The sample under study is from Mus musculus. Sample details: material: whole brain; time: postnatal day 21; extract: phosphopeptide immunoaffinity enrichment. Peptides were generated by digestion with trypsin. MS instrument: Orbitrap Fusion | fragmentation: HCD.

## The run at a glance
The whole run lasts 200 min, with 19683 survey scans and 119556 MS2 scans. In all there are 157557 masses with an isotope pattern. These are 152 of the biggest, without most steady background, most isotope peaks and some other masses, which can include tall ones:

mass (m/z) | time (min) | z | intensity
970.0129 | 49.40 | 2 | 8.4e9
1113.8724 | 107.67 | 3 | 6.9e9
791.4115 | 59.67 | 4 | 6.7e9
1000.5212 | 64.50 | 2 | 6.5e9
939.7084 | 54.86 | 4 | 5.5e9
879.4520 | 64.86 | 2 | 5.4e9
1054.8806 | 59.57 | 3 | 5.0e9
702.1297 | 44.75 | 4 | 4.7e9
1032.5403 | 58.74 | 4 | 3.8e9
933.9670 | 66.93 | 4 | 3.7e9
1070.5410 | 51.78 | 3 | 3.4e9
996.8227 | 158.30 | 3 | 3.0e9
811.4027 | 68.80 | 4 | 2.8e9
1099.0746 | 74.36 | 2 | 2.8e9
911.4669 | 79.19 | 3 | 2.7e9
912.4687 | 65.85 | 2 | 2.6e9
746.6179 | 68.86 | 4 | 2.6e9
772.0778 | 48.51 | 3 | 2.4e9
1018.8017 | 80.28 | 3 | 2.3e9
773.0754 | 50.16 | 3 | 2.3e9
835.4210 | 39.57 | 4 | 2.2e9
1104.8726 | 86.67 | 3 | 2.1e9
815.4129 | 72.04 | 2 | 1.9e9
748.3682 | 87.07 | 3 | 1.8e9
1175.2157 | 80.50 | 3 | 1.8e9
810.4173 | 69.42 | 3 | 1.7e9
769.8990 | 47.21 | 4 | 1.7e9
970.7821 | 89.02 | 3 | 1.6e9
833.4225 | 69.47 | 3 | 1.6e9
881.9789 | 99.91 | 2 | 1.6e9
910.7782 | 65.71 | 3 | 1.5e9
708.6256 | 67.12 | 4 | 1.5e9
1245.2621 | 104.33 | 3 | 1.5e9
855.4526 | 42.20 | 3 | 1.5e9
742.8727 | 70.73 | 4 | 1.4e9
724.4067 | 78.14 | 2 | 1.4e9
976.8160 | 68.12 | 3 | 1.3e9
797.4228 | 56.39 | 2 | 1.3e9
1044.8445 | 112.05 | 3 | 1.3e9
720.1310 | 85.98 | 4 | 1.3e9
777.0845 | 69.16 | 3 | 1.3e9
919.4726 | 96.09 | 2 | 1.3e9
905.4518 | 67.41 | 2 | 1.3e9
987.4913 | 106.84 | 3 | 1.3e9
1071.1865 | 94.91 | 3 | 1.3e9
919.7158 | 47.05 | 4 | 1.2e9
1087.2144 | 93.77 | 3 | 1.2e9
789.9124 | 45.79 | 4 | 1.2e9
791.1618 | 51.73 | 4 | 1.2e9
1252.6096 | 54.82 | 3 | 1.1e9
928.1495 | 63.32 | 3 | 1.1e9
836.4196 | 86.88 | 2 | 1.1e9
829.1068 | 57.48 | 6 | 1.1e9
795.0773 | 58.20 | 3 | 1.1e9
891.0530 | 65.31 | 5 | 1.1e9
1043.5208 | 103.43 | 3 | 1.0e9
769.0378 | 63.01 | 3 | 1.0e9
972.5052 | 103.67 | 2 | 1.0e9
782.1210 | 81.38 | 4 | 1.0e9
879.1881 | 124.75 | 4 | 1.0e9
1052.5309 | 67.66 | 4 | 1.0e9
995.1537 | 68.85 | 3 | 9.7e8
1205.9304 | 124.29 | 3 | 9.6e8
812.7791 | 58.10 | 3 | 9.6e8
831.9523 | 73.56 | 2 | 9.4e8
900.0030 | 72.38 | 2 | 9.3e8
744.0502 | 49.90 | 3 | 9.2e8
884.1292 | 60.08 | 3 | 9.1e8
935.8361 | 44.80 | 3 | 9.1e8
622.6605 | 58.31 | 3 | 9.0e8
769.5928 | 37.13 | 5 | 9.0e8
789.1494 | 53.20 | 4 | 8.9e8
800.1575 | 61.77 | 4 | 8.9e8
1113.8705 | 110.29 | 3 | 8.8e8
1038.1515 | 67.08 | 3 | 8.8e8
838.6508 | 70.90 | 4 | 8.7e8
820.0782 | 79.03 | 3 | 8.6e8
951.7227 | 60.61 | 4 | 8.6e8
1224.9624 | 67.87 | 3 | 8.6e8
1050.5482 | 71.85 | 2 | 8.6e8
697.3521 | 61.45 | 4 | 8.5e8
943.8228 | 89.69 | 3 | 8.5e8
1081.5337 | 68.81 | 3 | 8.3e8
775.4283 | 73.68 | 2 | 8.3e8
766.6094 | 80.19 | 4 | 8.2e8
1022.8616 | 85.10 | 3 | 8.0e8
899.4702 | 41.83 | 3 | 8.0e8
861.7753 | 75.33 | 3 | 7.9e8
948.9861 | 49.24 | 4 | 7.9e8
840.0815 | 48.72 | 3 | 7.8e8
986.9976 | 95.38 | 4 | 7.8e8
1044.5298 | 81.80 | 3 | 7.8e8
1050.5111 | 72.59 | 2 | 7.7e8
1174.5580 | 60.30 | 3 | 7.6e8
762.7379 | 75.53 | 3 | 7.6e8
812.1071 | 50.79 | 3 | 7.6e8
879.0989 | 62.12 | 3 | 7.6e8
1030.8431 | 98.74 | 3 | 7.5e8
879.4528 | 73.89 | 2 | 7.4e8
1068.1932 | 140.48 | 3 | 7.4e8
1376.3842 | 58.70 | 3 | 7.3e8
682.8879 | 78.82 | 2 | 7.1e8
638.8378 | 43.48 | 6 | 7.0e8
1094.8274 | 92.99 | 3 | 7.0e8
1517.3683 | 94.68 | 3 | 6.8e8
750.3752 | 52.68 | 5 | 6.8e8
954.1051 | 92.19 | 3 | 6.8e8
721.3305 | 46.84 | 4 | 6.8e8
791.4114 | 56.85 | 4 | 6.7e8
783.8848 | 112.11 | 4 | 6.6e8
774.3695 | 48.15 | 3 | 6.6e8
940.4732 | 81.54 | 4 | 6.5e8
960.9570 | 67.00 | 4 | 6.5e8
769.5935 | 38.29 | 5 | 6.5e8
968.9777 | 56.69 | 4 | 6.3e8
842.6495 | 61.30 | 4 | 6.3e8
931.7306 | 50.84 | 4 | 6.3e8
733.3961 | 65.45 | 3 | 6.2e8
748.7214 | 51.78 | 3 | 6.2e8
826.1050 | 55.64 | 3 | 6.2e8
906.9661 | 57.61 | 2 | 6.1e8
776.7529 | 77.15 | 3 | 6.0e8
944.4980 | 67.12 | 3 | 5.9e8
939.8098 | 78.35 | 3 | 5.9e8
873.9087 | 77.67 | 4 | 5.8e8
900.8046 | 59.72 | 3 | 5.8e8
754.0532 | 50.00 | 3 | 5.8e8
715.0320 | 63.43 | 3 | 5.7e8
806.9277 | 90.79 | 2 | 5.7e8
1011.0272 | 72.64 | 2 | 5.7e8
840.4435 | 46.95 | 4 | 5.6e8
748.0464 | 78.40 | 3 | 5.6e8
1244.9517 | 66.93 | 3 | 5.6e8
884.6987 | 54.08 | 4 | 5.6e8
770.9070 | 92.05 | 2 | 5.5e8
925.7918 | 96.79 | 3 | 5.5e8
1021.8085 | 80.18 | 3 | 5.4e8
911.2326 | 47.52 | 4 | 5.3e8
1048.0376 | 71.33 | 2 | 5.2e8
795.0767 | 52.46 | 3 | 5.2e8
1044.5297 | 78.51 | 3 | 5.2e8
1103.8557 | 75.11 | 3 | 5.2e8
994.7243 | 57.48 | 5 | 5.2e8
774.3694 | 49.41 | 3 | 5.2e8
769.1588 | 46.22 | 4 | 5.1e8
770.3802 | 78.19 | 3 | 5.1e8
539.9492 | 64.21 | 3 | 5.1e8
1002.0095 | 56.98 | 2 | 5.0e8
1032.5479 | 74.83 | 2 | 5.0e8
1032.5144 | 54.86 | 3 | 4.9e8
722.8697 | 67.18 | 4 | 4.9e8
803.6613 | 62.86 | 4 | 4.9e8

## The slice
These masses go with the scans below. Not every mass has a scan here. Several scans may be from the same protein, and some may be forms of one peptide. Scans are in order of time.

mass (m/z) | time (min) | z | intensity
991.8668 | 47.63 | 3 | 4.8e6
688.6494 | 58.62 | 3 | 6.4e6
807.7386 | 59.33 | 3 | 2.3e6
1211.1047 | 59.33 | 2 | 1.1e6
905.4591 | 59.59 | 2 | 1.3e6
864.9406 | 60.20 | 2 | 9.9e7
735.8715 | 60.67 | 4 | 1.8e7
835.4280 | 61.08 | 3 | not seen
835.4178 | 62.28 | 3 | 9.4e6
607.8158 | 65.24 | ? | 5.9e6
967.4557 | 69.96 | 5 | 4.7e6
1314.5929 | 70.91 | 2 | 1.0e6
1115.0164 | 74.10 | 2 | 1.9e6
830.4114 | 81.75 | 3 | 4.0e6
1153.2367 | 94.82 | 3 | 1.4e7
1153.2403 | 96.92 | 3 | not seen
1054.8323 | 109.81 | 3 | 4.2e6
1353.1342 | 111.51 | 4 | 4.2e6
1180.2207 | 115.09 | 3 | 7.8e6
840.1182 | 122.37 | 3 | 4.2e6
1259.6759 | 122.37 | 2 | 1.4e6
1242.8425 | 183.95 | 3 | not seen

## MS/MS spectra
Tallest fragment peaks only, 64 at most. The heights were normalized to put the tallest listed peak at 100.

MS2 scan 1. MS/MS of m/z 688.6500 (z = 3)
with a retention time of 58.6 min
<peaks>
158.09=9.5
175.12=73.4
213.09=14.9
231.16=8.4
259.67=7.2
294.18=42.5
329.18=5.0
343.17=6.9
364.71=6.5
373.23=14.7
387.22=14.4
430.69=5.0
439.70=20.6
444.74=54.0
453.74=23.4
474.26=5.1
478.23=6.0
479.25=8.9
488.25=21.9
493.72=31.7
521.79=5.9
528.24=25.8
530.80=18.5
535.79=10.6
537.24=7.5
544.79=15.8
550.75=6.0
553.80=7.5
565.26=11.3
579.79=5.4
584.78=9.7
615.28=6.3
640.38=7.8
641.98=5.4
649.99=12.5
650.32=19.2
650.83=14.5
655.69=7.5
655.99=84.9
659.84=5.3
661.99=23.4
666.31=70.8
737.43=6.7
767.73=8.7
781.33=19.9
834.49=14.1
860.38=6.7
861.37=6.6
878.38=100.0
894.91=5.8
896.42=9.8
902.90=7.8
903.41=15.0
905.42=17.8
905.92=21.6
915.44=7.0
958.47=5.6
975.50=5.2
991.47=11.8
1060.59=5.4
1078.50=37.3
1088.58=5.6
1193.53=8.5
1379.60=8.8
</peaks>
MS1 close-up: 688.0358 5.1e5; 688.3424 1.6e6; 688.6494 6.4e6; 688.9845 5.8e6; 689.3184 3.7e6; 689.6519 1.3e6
Putative IDs:
1. [TMTpro]-RGS[Phospho]WDSLPDTSSTDR, confident, 99%
Annotation: 158.09 y1-NH3 | 175.12 y1 | 213.09 int PD | 231.16 b1++ | 259.67 b2++ | 294.18 b3-H3PO4++ | 343.17 b3++ | 387.22 b4-H3PO4++ | 430.69 y8-H2O++ | 439.70 y8++ | 444.74 b5-H3PO4++ | 478.23 y4 | 488.25 b6-H3PO4++ | 493.72 b5++ | 528.24 b6-H2O++ | 537.24 b6++ | 544.79 b7-H3PO4++ | 565.26 y5 | 584.78 b7-H2O++ | 650.83 b9-H3PO4++ | 655.99 p-H3PO4+++ | 666.31 y6 | 781.33 y7 | 860.38 y8-H2O | 878.38 y8 | 975.50 b6-H3PO4 | 991.47 y9 | 1078.50 y10 | 1088.58 b7-H3PO4 | 1193.53 y11 | 1379.60 y12

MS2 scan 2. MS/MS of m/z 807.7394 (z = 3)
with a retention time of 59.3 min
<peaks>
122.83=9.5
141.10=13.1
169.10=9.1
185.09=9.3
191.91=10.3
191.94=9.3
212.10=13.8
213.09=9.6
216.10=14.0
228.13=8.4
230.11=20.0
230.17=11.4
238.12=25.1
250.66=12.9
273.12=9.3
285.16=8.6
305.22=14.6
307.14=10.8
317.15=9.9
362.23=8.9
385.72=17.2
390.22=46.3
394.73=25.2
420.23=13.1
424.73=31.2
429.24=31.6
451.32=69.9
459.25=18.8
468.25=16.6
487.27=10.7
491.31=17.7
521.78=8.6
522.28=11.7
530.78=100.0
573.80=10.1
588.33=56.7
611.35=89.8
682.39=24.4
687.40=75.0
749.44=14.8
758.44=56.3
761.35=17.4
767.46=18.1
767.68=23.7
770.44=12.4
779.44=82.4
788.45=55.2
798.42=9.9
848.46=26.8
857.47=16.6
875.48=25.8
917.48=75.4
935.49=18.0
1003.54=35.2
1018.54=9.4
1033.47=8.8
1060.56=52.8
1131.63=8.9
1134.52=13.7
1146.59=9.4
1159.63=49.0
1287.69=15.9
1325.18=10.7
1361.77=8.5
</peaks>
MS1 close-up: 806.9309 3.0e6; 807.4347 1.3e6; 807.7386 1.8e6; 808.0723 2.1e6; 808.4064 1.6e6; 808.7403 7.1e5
Putative IDs:
1. [TMTpro]-GPEVTSQGVQTSS[Phospho]PAC[Carbamidomethyl]K[TMTpro], confident, 98%
Annotation: 141.10 int PA-CO | 169.10 int PA | 212.10 int QT-H2O | 216.10 int SQ | 228.13 int VQ | 230.11 int QT | 273.12 int SQG | 285.16 int QGV | 305.22 intact tag | 317.15 int TSQ | 362.23 b1 | 390.22 y4++ | 424.73 y5-H3PO4++ | 451.32 y1 | 468.25 y6-H3PO4++ | 588.33 b3 | 611.35 y2 | 682.39 y3 | 687.40 b4 | 770.44 b5-H2O | 779.44 y4 | 788.45 b5 | 848.46 y5-H3PO4 | 857.47 b6-H2O | 875.48 b6 | 935.49 y6-H3PO4 | 1003.54 b7 | 1033.47 y6 | 1060.56 b8 | 1131.63 a9 | 1134.52 y7 | 1159.63 b9 | 1287.69 b10

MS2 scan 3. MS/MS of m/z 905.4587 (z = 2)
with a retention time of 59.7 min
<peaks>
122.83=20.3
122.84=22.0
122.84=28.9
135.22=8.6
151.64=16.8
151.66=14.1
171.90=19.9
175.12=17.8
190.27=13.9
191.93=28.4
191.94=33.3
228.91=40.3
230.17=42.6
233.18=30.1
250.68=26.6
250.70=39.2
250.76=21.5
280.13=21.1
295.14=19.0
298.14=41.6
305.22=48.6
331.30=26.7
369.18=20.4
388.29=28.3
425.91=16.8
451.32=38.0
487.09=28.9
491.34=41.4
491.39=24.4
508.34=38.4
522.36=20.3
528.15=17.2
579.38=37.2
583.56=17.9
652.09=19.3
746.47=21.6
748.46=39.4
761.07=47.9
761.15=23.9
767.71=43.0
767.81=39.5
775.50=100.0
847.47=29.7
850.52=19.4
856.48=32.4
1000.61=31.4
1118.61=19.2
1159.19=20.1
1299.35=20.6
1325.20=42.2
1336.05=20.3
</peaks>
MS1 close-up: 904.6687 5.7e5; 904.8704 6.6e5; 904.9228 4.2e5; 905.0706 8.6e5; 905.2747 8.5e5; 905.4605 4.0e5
Putative IDs:
1. [Acetyl]-ATTAQQS[Phospho]PQPVAGK[TMTpro], likely, 65%
2. [Acetyl]-AT[Phospho]TAQQSPQPVAGK[TMTpro], unlikely, 10%
3. [Acetyl]-ATT[Phospho]AQQSPQPVAGK[TMTpro], unlikely, 10%
Annotation for the first candidate: 298.14 b3-H2O | 305.22 intact tag | 369.18 b4-H2O | 451.32 y1 | 508.34 y2 | 579.38 y3 | 775.50 y5 | 856.48 p-H3PO4++ | 1000.61 y7

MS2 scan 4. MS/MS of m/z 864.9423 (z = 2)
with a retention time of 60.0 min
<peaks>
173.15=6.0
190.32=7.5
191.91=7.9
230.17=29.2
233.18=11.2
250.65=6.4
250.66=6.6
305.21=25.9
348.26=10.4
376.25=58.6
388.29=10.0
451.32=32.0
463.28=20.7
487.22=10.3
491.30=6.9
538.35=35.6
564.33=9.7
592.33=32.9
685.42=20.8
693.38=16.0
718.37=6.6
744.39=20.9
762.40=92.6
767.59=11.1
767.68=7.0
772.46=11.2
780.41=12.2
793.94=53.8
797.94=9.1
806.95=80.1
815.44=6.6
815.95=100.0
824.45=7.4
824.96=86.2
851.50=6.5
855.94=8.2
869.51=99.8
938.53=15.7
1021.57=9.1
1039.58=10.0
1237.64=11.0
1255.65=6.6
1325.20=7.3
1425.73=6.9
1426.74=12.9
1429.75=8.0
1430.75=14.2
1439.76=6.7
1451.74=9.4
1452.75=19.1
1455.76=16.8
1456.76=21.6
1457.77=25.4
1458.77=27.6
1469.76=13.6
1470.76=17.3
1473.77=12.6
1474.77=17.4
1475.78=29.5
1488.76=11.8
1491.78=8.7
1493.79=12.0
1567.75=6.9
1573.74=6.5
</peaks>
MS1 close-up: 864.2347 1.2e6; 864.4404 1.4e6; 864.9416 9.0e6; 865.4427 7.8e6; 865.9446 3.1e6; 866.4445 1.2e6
Putative IDs:
1. [TMTpro]-ASETS[Phospho]PSFSK[TMTpro], confident, 98%
Annotation: 305.21 intact tag | 348.26 a1 | 376.25 b1 | 451.32 y1 | 463.28 b2 | 538.35 y2 | 564.33 a3 | 592.33 b3 | 685.42 y3 | 693.38 b4 | 762.40 b5-H3PO4 | 772.46 y4 | 815.95 p-H3PO4++ | 851.50 y5-H2O | 855.94 p-H2O++ | 869.51 y5 | 938.53 y6-H3PO4 | 1039.58 y7-H3PO4 | 1255.65 y9-H3PO4

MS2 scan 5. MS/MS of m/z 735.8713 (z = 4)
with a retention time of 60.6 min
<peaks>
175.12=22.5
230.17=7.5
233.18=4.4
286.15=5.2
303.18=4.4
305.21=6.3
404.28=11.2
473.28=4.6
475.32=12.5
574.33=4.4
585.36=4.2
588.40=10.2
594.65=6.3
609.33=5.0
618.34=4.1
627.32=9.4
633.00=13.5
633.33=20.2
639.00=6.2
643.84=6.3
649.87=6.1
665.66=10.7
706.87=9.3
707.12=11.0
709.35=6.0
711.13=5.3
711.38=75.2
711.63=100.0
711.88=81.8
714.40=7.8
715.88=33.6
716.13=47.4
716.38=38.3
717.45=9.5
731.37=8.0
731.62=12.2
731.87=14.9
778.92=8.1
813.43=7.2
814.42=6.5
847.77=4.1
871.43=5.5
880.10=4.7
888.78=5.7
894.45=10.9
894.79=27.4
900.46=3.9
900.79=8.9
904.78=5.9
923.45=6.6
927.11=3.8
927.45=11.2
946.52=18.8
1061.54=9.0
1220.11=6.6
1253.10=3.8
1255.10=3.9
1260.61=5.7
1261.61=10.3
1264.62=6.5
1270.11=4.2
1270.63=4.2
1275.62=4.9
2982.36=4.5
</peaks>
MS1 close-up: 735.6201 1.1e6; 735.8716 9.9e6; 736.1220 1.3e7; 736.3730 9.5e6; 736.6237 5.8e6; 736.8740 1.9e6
Putative IDs:
1. [TMTpro]-VALENDDRS[Phospho]EEEK[TMTpro]YTAVQR, confident, 99%
Annotation: 175.12 y1 | 286.15 y2-NH3 | 303.18 y2 | 305.21 intact tag | 404.28 b1 | 473.28 y4 | 475.32 b2 | 574.33 y5 | 585.36 y7++ | 588.40 b3 | 609.33 b8++ | 627.32 y12+++ | 643.84 b9-H3PO4++ | 649.87 y8++ | 665.66 y13+++ | 711.38 p-H3PO4++++ | 711.63 p-H3PO4++++ M+1 | 711.88 p-H3PO4++++ M+2 | 714.40 y9++ | 717.45 b4 | 731.37 p-H2O++++ | 731.62 p-NH3++++ | 731.87 p-NH3++++ M+1 | 778.92 y10++ | 813.43 y11-H3PO4++ | 880.10 b17+++ | 946.52 b6 | 1061.54 b7 | 1220.11 y18-H3PO4++ | 1261.61 b16-NH3++ | 1270.11 b16++

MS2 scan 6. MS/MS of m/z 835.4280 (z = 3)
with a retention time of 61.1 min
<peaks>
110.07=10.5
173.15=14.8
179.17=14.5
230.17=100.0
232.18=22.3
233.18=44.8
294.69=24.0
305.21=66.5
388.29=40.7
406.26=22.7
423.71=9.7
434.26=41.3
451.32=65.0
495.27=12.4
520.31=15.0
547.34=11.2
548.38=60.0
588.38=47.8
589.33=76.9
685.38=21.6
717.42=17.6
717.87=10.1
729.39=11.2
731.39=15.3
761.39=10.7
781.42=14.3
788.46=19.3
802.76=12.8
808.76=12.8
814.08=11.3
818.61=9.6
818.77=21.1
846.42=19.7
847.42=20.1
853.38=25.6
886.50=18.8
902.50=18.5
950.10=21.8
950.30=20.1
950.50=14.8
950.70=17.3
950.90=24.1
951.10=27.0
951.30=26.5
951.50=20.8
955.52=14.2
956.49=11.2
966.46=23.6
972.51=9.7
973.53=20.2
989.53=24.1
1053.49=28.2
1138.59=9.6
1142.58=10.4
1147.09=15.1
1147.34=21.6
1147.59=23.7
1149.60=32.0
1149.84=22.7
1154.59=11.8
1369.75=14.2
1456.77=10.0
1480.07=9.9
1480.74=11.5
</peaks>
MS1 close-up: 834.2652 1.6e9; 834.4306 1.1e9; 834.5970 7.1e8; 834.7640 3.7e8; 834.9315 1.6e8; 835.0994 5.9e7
Putative IDs:
1. [TMTpro]-TNS[Phospho]PSISPSM[Oxidation]LSNAEHK[TMTpro], probable, 90%
Annotation: 110.07 imm H | 294.69 y2++ | 305.21 intact tag | 406.26 b1 | 451.32 y1 | 495.27 y6++ | 520.31 b2 | 588.38 y2 | 589.33 b3-H3PO4 | 717.42 y3 | 788.46 y4 | 802.76 p-H3PO4+++ | 814.08 p-CH4SO+++ | 853.38 b5-H2O | 886.50 b6-H3PO4 | 902.50 y5 | 966.46 b6-H2O | 972.51 y6-NH3 | 973.53 b7-H3PO4 | 989.53 y6 | 1053.49 b7-H2O | 1369.75 y10-CH4SO | 1456.77 y11-CH4SO

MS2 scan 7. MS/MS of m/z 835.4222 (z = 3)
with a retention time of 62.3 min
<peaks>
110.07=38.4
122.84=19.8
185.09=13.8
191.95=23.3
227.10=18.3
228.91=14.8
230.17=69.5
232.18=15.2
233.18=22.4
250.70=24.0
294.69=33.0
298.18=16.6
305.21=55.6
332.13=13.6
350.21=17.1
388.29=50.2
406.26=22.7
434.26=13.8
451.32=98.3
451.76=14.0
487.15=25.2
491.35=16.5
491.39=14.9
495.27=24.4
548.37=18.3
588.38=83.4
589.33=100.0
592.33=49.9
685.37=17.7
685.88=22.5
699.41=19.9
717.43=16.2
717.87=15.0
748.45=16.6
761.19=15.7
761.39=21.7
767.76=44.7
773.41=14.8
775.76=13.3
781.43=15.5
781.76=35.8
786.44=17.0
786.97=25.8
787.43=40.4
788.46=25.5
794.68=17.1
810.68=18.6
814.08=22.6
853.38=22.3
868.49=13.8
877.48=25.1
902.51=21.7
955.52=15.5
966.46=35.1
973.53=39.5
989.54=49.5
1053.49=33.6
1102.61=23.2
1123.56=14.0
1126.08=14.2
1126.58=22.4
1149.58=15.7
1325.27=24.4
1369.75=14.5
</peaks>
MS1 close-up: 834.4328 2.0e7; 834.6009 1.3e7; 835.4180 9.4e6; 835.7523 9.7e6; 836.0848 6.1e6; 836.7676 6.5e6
Same precursor as scan 6. The peaks in common include that scan's y1, y2, y2++, y3, y4, y5, y6 and y6++.
Putative IDs:
1. [TMTpro]-TNS[Phospho]PSISPSM[Oxidation]LSNAEHK[TMTpro], confident, 99%
Annotation: 110.07 imm H | 185.09 int PS | 294.69 y2++ | 298.18 int PSI | 305.21 intact tag | 332.13 int PSM[Oxidation] | 350.21 y3-H2O++ | 406.26 b1 | 451.32 y1 | 451.76 y5++ | 495.27 y6++ | 588.38 y2 | 589.33 b3-H3PO4 | 699.41 y3-H2O | 717.43 y3 | 773.41 b5-H3PO4 | 788.46 y4 | 814.08 p-CH4SO+++ | 853.38 b5-H2O | 902.51 y5 | 966.46 b6-H2O | 973.53 b7-H3PO4 | 989.54 y6 | 1053.49 b7-H2O | 1102.61 y7

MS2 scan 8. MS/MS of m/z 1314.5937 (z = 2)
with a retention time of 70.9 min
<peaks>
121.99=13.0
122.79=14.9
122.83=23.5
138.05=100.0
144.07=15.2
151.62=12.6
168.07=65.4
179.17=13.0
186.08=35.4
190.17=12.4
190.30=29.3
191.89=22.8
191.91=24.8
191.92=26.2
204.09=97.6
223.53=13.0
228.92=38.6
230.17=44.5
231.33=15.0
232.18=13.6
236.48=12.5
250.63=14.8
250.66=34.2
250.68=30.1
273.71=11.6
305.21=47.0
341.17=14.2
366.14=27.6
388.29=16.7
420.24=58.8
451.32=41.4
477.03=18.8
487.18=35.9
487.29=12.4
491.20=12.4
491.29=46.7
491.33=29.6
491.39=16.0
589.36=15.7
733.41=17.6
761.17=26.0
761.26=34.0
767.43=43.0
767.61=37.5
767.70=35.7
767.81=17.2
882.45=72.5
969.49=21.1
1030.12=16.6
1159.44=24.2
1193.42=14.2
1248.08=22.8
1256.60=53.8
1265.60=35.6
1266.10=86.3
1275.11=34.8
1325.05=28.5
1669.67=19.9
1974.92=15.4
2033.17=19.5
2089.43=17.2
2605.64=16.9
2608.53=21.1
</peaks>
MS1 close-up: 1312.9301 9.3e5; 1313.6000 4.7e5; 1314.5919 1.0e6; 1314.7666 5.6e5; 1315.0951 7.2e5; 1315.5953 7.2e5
Putative IDs:
1. [TMTpro]-DSFIDSSSSSSNC[Carbamidomethyl]TSGSS[Phospho]K[TMTpro], possible, 45%
2. [TMTpro]-DSFIDSSSSSSNC[Carbamidomethyl]TSGS[Phospho]SK[TMTpro], unlikely, 10%
3. [TMTpro]-DSFIDSSSSSSNC[Carbamidomethyl]TS[Phospho]GSSK[TMTpro], unlikely, 10%
4. [TMTpro]-DSFIDSS[Phospho]SSSSNC[Carbamidomethyl]TSGSSK[TMTpro], unlikely, 5%
Annotation for the first candidate: 305.21 intact tag | 420.24 b1 | 451.32 y1 | 767.43 b4 | 882.45 b5 | 969.49 b6 | 1265.60 p-H3PO4++ | 1266.10 p-H3PO4++ M+1

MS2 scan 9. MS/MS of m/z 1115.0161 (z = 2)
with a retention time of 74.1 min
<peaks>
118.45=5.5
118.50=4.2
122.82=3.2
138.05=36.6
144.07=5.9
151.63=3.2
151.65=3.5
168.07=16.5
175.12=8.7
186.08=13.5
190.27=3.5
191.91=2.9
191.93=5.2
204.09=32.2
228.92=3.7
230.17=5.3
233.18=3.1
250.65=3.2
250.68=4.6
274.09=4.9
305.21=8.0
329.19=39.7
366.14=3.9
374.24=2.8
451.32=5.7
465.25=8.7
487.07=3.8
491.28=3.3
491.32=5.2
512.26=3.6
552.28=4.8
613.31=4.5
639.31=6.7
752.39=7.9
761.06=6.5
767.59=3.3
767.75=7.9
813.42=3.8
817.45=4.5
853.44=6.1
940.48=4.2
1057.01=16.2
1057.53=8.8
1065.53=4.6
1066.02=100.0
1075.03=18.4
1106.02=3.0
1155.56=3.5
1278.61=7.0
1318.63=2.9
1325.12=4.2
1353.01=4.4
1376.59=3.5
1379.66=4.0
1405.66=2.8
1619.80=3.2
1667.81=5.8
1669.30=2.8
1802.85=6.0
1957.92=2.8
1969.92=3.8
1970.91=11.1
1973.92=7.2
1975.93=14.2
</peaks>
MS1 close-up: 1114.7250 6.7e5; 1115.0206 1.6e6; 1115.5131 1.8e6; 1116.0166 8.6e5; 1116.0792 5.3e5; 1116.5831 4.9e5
Putative IDs:
1. [TMTpro]-C[Carbamidomethyl]SSLTSSQYSLTGGS[Phospho]PGR, confident, 99%
Annotation: 175.12 y1 | 305.21 intact tag | 329.19 y3 | 465.25 b1 | 512.26 y6-H3PO4 | 552.28 b2 | 613.31 y7-H3PO4 | 639.31 b3 | 752.39 b4 | 813.42 y9-H3PO4 | 853.44 b5 | 940.48 b6 | 1066.02 p-H3PO4++ | 1106.02 p-H2O++ | 1155.56 b8 | 1278.61 y13-H3PO4 | 1318.63 b9 | 1376.59 y13 | 1379.66 y14-H3PO4 | 1405.66 b10 | 1619.80 b12 | 1802.85 b15-H3PO4

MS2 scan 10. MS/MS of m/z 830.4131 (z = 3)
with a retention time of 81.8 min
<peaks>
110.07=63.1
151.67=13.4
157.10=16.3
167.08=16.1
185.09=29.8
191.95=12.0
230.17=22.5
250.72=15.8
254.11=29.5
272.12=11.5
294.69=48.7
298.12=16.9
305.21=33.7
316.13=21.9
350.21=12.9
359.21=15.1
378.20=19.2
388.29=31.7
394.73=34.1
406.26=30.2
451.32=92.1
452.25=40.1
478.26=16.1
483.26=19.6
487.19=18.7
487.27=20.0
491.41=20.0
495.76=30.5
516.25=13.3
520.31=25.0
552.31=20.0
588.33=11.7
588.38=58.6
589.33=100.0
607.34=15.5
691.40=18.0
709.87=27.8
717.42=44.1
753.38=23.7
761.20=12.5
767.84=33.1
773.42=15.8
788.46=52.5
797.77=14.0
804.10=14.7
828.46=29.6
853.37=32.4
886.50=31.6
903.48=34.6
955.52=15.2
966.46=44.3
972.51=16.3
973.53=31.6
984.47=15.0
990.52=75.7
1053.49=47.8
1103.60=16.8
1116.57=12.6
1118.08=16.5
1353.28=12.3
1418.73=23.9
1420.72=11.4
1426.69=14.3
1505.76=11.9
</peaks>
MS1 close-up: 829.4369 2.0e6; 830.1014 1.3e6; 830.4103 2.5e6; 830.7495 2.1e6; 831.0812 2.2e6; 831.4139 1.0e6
Against scan 7, the neutral mass is about 15.03 Da lighter. The peaks in common include that scan's b1, y1, y2, y2++, y3 and y4.
Putative IDs:
1. [TMTpro]-TNSPS[Phospho]ISPSMLSN[Deamidated]AEHK[TMTpro], probable, 90%
Annotation: 110.07 imm H | 157.10 int SP-CO | 167.08 int SP-H2O | 185.09 int SP | 254.11 int SPS-H2O | 272.12 int SPS | 294.69 y2++ | 298.12 int PSM-H2O | 305.21 intact tag | 316.13 int PSM | 350.21 y3-H2O++ | 359.21 y3++ | 394.73 y4++ | 406.26 b1 | 451.32 y1 | 452.25 y5++ | 495.76 y6++ | 516.25 int PSMLS | 520.31 b2 | 552.31 y7++ | 588.38 y2 | 589.33 b3-H2O | 607.34 b3 | 709.87 y10++ | 717.42 y3 | 753.38 y11++ | 773.42 b5-H3PO4 | 788.46 y4 | 853.37 b5-H2O | 886.50 b6-H3PO4 | 903.48 y5 | 966.46 b6-H2O | 972.51 y6-H2O | 973.53 b7-H3PO4 | 984.47 b6 | 990.52 y6 | 1053.49 b7-H2O | 1103.60 y7 | 1418.73 y10 | 1505.76 y11

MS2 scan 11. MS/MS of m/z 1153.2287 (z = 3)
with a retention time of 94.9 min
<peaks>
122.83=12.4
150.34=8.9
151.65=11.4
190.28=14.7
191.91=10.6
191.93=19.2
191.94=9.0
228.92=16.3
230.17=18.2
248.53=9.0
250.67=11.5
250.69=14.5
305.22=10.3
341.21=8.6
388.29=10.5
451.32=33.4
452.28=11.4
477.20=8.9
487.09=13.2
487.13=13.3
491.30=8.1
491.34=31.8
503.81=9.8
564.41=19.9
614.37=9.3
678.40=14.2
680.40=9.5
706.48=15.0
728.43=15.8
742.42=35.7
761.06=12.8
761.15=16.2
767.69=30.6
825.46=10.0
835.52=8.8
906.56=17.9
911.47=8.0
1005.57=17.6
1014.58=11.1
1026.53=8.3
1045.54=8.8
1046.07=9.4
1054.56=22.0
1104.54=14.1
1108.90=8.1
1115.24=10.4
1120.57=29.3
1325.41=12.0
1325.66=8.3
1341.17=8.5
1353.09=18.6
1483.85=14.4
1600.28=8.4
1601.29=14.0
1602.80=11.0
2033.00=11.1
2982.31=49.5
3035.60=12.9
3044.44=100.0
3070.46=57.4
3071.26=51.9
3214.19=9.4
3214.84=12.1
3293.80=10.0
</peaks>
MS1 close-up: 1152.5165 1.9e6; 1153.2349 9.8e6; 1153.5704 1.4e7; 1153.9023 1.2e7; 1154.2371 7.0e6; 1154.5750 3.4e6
Putative IDs:
1. [TMTpro]-FIDK[TMTpro]DQQPS[Phospho]GSEGEDDDAEAALK[TMTpro], probable, 90%
2. [TMTpro]-FIDK[TMTpro]DQQPSGS[Phospho]EGEDDDAEAALK[TMTpro], unlikely, 10%
Annotation for the first candidate: 305.22 intact tag | 451.32 y1 | 452.28 b1 | 564.41 y2 | 614.37 b5++ | 678.40 b6++ | 680.40 b3 | 706.48 y4 | 742.42 b7++ | 825.46 b9-H3PO4++ | 906.56 y6 | 1120.57 p-H3PO4+++ | 1483.85 b7

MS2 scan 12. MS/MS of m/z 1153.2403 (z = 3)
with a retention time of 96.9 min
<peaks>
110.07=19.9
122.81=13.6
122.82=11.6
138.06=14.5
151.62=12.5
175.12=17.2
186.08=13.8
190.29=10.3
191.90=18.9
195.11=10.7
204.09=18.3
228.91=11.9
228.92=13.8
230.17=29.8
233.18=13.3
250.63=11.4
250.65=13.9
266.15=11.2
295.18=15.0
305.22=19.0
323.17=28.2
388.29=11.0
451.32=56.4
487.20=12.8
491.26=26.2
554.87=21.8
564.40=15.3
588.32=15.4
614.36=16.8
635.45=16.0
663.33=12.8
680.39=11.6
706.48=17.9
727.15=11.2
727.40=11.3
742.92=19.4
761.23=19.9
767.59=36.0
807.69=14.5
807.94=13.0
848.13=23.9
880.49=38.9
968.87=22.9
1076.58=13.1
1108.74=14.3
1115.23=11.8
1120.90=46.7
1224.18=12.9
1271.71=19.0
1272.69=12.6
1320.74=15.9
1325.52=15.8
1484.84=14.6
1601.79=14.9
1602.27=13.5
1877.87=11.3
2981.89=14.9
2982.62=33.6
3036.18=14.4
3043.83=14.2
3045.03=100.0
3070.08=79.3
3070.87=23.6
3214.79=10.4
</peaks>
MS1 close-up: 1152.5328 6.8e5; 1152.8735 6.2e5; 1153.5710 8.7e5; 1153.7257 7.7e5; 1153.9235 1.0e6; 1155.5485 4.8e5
The same precursor as scan 11, but 2 min later. Shared peaks include that scan's b3, b5++, y1, y2 and y4.
Putative IDs:
1. [TMTpro]-FIDK[TMTpro]DQQPS[Phospho]GSEGEDDDAEAALK[TMTpro], possible, 50%
2. [TMTpro]-FIDK[TMTpro]DQQPSGS[Phospho]EGEDDDAEAALK[TMTpro], possible, 40%
Annotation for the first candidate: 305.22 intact tag | 451.32 y1 | 564.40 y2 | 614.36 b5++ | 635.45 y3 | 680.39 b3 | 706.48 y4

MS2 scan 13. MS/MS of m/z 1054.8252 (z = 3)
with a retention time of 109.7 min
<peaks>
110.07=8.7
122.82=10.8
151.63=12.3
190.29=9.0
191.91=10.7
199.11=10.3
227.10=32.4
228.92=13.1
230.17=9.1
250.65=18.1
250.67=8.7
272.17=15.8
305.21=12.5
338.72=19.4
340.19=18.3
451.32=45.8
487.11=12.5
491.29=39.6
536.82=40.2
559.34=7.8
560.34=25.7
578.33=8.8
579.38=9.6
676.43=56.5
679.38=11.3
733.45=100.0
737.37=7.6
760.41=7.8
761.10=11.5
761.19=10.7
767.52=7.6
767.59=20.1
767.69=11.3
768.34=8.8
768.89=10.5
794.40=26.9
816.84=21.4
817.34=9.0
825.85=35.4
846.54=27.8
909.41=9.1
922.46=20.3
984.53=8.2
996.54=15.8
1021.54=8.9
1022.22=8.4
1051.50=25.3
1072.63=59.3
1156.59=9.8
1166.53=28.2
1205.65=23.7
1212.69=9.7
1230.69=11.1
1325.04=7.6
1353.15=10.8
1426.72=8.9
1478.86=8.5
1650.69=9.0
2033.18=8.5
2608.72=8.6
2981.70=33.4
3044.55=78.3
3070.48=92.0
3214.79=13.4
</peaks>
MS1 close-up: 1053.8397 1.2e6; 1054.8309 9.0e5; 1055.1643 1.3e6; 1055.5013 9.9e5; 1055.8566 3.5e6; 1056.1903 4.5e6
Putative IDs:
1. [TMTpro]-WSTDQEDGS[Phospho]DQDLAGTPELGPQK[TMTpro], confident, 99%
Annotation: 199.11 int TP | 227.10 int PE | 305.21 intact tag | 338.72 y3++ | 340.19 int PEL | 451.32 y1 | 491.29 b1 | 536.82 y7++ | 579.38 y2 | 676.43 y3 | 679.38 b3 | 733.45 y4 | 794.40 b4 | 846.54 y5 | 922.46 b5 | 1051.50 b6 | 1072.63 y7 | 1166.53 b7 | 1212.69 y9-H2O | 1230.69 y9 | 1650.69 b12-H3PO4

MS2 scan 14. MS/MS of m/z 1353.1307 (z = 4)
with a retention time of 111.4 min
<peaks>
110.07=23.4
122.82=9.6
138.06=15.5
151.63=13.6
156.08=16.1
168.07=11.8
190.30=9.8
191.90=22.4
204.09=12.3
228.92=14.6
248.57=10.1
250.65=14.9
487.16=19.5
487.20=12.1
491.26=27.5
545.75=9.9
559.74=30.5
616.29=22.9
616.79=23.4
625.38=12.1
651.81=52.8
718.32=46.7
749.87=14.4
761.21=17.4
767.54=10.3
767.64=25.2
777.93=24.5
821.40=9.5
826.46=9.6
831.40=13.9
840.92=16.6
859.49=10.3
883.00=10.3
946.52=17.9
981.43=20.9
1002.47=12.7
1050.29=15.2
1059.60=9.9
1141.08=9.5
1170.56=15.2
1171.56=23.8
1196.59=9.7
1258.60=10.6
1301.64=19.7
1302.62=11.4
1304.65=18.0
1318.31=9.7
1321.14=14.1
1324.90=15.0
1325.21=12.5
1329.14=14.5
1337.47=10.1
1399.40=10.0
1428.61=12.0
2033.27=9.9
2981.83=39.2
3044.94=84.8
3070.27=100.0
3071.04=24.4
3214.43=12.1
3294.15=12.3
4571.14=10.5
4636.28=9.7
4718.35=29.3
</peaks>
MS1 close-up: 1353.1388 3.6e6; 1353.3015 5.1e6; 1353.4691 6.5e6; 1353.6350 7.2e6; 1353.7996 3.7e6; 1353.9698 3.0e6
Putative IDs: no confident match

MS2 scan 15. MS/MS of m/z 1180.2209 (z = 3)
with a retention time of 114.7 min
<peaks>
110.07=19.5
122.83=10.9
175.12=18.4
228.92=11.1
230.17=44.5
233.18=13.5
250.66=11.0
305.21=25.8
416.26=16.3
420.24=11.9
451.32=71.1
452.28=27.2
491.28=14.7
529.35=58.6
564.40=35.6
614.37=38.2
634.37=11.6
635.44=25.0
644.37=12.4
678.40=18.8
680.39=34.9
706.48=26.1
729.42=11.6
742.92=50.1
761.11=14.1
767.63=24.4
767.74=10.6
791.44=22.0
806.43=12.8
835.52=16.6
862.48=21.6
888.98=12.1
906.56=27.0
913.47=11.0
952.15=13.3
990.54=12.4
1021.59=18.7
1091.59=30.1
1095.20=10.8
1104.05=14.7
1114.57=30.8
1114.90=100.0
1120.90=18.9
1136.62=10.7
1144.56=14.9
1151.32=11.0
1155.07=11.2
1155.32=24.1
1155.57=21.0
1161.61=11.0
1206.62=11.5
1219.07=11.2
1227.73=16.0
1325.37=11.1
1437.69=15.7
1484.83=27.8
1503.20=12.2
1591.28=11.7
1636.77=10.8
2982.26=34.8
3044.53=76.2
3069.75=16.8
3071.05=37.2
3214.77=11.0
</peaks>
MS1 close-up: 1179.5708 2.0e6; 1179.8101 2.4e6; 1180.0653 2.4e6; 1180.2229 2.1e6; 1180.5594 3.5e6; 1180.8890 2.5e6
Against scan 11, this peptide measures about 80.98 Da heavier. The peaks in common include that scan's b1, b3, b5++, b6++, y1, y2, y4 and y6.
Putative IDs:
1. [TMTpro]-FIDK[TMTpro]DQQ[Deamidated]PS[Phospho]GS[Phospho]EGEDDDAEAALK[TMTpro], probable, 85%
Annotation: 305.21 intact tag | 451.32 y1 | 452.28 b1 | 564.40 y2 | 614.37 b5++ | 635.44 y3 | 678.40 b6++ | 680.39 b3 | 706.48 y4 | 742.92 b7++ | 791.44 b8++ | 835.52 y5 | 906.56 y6 | 1021.59 y7 | 1136.62 y8 | 1227.73 b5 | 1484.83 b7

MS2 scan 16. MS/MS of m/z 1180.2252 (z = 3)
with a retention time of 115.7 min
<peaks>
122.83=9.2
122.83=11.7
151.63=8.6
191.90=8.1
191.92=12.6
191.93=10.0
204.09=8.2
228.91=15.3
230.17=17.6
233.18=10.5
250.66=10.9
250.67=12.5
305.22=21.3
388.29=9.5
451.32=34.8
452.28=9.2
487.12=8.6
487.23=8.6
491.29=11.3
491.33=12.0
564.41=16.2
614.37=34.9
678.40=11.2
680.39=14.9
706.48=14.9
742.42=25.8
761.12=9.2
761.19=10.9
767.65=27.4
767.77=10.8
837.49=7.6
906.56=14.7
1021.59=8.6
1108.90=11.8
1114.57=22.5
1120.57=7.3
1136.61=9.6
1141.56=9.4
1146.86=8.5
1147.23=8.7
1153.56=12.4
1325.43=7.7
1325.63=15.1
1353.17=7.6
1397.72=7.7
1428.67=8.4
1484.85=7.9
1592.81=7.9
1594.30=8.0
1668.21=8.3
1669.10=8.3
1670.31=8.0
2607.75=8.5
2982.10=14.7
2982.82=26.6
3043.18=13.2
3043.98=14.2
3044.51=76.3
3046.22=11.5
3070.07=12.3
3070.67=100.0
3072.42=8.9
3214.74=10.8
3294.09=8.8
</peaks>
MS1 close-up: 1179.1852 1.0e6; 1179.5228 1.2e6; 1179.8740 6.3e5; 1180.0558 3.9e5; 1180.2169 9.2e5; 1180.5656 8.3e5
Putative IDs:
1. [TMTpro]-FIDK[TMTpro]DQQPS[Phospho]GS[Phospho]EGEDDDAEAALK[TMTpro] as its M+1 isotope, confident, 98%
Annotation: 305.22 intact tag | 451.32 y1 | 452.28 b1 | 564.41 y2 | 614.37 b5++ | 678.40 b6++ | 680.39 b3 | 706.48 y4 | 742.42 b7++ | 906.56 y6 | 1021.59 y7 | 1136.61 y8 | 1147.23 p-H3PO4+++

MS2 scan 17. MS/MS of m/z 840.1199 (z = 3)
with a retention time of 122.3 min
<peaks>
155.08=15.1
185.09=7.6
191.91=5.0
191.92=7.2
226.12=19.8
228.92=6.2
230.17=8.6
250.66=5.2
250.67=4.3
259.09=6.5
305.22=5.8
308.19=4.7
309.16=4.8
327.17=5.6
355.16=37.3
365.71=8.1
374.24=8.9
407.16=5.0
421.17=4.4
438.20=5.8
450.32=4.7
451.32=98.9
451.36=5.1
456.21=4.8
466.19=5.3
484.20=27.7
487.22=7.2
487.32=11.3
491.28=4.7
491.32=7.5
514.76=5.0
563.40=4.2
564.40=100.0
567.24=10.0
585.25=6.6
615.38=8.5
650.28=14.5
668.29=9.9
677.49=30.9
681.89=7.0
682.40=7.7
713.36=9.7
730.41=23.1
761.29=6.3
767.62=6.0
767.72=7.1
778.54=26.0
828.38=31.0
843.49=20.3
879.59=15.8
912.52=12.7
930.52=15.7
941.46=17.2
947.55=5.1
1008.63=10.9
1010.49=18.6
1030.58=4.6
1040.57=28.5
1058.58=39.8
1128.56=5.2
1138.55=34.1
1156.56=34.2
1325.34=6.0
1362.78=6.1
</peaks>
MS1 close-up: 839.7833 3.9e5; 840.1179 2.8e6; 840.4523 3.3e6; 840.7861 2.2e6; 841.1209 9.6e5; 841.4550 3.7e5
Putative IDs:
1. [TMTpro]-S[Phospho]LQDLSQPGAEETTLLK[TMTpro], confident, 99%
Annotation: 155.08 int PG | 226.12 int QP | 259.09 int EE | 305.22 intact tag | 355.16 int PGAE | 451.32 y1 | 484.20 int PGAEE | 487.32 b2-H3PO4 | 564.40 y2 | 585.25 int PGAEET | 615.38 b3-H3PO4 | 677.49 y3 | 681.89 y10++ | 682.40 y10++ M+1 | 713.36 b3 | 730.41 b4-H3PO4 | 778.54 y4 | 828.38 b4 | 843.49 b5-H3PO4 | 879.59 y5 | 930.52 b6-H3PO4 | 941.46 b5 | 1008.63 y6 | 1010.49 b6-H2O | 1058.58 b7-H3PO4 | 1128.56 a7 | 1138.55 b7-H2O | 1156.56 b7 | 1362.78 y10

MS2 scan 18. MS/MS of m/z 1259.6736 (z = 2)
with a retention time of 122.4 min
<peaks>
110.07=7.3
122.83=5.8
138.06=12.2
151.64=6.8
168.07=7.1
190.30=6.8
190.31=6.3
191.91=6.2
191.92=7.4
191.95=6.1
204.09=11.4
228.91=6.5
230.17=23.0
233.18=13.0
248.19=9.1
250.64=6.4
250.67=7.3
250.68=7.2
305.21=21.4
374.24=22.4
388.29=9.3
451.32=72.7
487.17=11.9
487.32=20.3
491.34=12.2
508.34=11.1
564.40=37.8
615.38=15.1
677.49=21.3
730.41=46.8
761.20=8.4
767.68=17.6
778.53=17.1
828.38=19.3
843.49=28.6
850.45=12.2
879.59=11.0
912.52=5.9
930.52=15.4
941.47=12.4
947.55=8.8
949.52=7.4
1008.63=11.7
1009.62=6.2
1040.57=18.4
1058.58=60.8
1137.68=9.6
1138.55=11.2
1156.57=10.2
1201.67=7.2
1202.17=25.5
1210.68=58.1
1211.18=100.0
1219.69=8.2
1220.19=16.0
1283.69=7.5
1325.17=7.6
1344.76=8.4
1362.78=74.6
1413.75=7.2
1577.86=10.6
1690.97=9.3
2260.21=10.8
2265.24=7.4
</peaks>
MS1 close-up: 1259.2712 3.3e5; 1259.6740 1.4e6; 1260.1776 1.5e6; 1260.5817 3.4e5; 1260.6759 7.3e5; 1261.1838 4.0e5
The same neutral mass as scan 17, in a different charge state and at about the same time. The peaks in common include scan 17's b7, y1, y2, y3, y4, y5, y6 and y10.
Putative IDs:
1. [TMTpro]-S[Phospho]LQDLSQPGAEETTLLK[TMTpro], confident, 99%
Annotation: 305.21 intact tag | 451.32 y1 | 487.32 b2-H3PO4 | 564.40 y2 | 615.38 b3-H3PO4 | 677.49 y3 | 730.41 b4-H3PO4 | 778.53 y4 | 828.38 b4 | 843.49 b5-H3PO4 | 879.59 y5 | 930.52 b6-H3PO4 | 941.47 b5 | 1008.63 y6 | 1058.58 b7-H3PO4 | 1137.68 y7 | 1138.55 b7-H2O | 1156.57 b7 | 1210.68 p-H3PO4++ | 1211.18 p-H3PO4++ M+1 | 1283.69 b10-H3PO4 | 1344.76 y10-H2O | 1362.78 y10 | 1577.86 y12 | 1690.97 y13

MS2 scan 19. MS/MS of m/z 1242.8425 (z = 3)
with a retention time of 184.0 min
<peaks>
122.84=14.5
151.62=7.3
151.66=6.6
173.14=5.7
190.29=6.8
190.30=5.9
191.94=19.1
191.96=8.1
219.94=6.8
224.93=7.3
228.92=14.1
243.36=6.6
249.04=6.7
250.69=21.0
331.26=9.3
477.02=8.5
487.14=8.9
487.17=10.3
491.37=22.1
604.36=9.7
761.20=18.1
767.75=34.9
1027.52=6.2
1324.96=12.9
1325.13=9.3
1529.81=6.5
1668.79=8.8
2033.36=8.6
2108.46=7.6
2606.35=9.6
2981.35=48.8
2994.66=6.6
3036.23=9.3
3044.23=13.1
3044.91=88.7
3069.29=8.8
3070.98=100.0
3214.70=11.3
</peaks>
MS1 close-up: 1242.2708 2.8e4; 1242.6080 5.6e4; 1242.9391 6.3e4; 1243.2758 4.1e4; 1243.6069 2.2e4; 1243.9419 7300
Putative IDs: unassigned

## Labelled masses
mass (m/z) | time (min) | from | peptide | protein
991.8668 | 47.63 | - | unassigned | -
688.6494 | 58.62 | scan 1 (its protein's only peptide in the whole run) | [TMTpro]-RGS[Phospho]WDSLPDTSSTDR | Lurap1 (rests on one peptide)
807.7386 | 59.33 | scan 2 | [TMTpro]-GPEVTSQGVQTSS[Phospho]PAC[Carbamidomethyl]K[TMTpro] | Atxn2
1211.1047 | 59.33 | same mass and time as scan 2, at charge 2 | [TMTpro]-GPEVTSQGVQTSS[Phospho]PAC[Carbamidomethyl]K[TMTpro] | Atxn2
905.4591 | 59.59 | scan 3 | [Acetyl]-ATTAQQS[Phospho]PQPVAGK[TMTpro] (site uncertain) | Thumpd1
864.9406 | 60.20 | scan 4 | [TMTpro]-ASETS[Phospho]PSFSK[TMTpro] | Atxn2
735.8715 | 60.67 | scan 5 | [TMTpro]-VALENDDRS[Phospho]EEEK[TMTpro]YTAVQR | Atxn2
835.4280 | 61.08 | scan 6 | [TMTpro]-TNS[Phospho]PSISPSM[Oxidation]LSNAEHK[TMTpro] | Atxn2
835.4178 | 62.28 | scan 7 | [TMTpro]-TNS[Phospho]PSISPSM[Oxidation]LSNAEHK[TMTpro] | Atxn2
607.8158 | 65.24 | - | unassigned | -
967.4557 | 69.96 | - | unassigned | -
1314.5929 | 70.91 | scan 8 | [TMTpro]-DSFIDSSSSSSNC[Carbamidomethyl]TSGSS[Phospho]K[TMTpro] (only a guess) | Atxn2, if the peptide is right
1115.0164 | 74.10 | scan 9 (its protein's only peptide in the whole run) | [TMTpro]-C[Carbamidomethyl]SSLTSSQYSLTGGS[Phospho]PGR | Lurap1 (rests on one peptide)
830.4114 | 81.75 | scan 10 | [TMTpro]-TNSPS[Phospho]ISPSMLSN[Deamidated]AEHK[TMTpro] | Atxn2
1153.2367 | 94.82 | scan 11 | [TMTpro]-FIDK[TMTpro]DQQPS[Phospho]GSEGEDDDAEAALK[TMTpro] (site uncertain) | Thumpd1
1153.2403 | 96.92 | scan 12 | [TMTpro]-FIDK[TMTpro]DQQPS[Phospho]GSEGEDDDAEAALK[TMTpro] (site uncertain) | Thumpd1
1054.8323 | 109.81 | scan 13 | [TMTpro]-WSTDQEDGS[Phospho]DQDLAGTPELGPQK[TMTpro] | Cobl
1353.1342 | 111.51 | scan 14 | unassigned | -
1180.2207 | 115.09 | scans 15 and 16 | [TMTpro]-FIDK[TMTpro]DQQPS[Phospho]GS[Phospho]EGEDDDAEAALK[TMTpro] as its M+1 isotope | Thumpd1
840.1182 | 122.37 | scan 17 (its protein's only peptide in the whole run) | [TMTpro]-S[Phospho]LQDLSQPGAEETTLLK[TMTpro] | Tecpr2 (rests on one peptide)
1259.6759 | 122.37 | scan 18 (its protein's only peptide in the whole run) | [TMTpro]-S[Phospho]LQDLSQPGAEETTLLK[TMTpro] | Tecpr2 (rests on one peptide)
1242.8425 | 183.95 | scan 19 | unassigned | -

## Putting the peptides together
- Scans 1 and 9: 2 peptides of Leucine rich adaptor protein 1 (Lurap1, Q9D6I9). These scans cover residues 104-121 and 124-138 of its 239 residues.
- Scans 2, 4, 5, 6, 7 and 10: 4 peptides of Ataxin-2 (Atxn2, O70305). These scans cover residues 427-445, 737-746, 830-846 and 848-864 of its 1285 residues. Scan 8 may belong here too.
- Scans 3, 11, 12, 15 and 16: 2 peptides of THUMP domain-containing protein 1 (Thumpd1, Q99J36). These scans cover residues 2-15 and 78-100 of its 350 residues.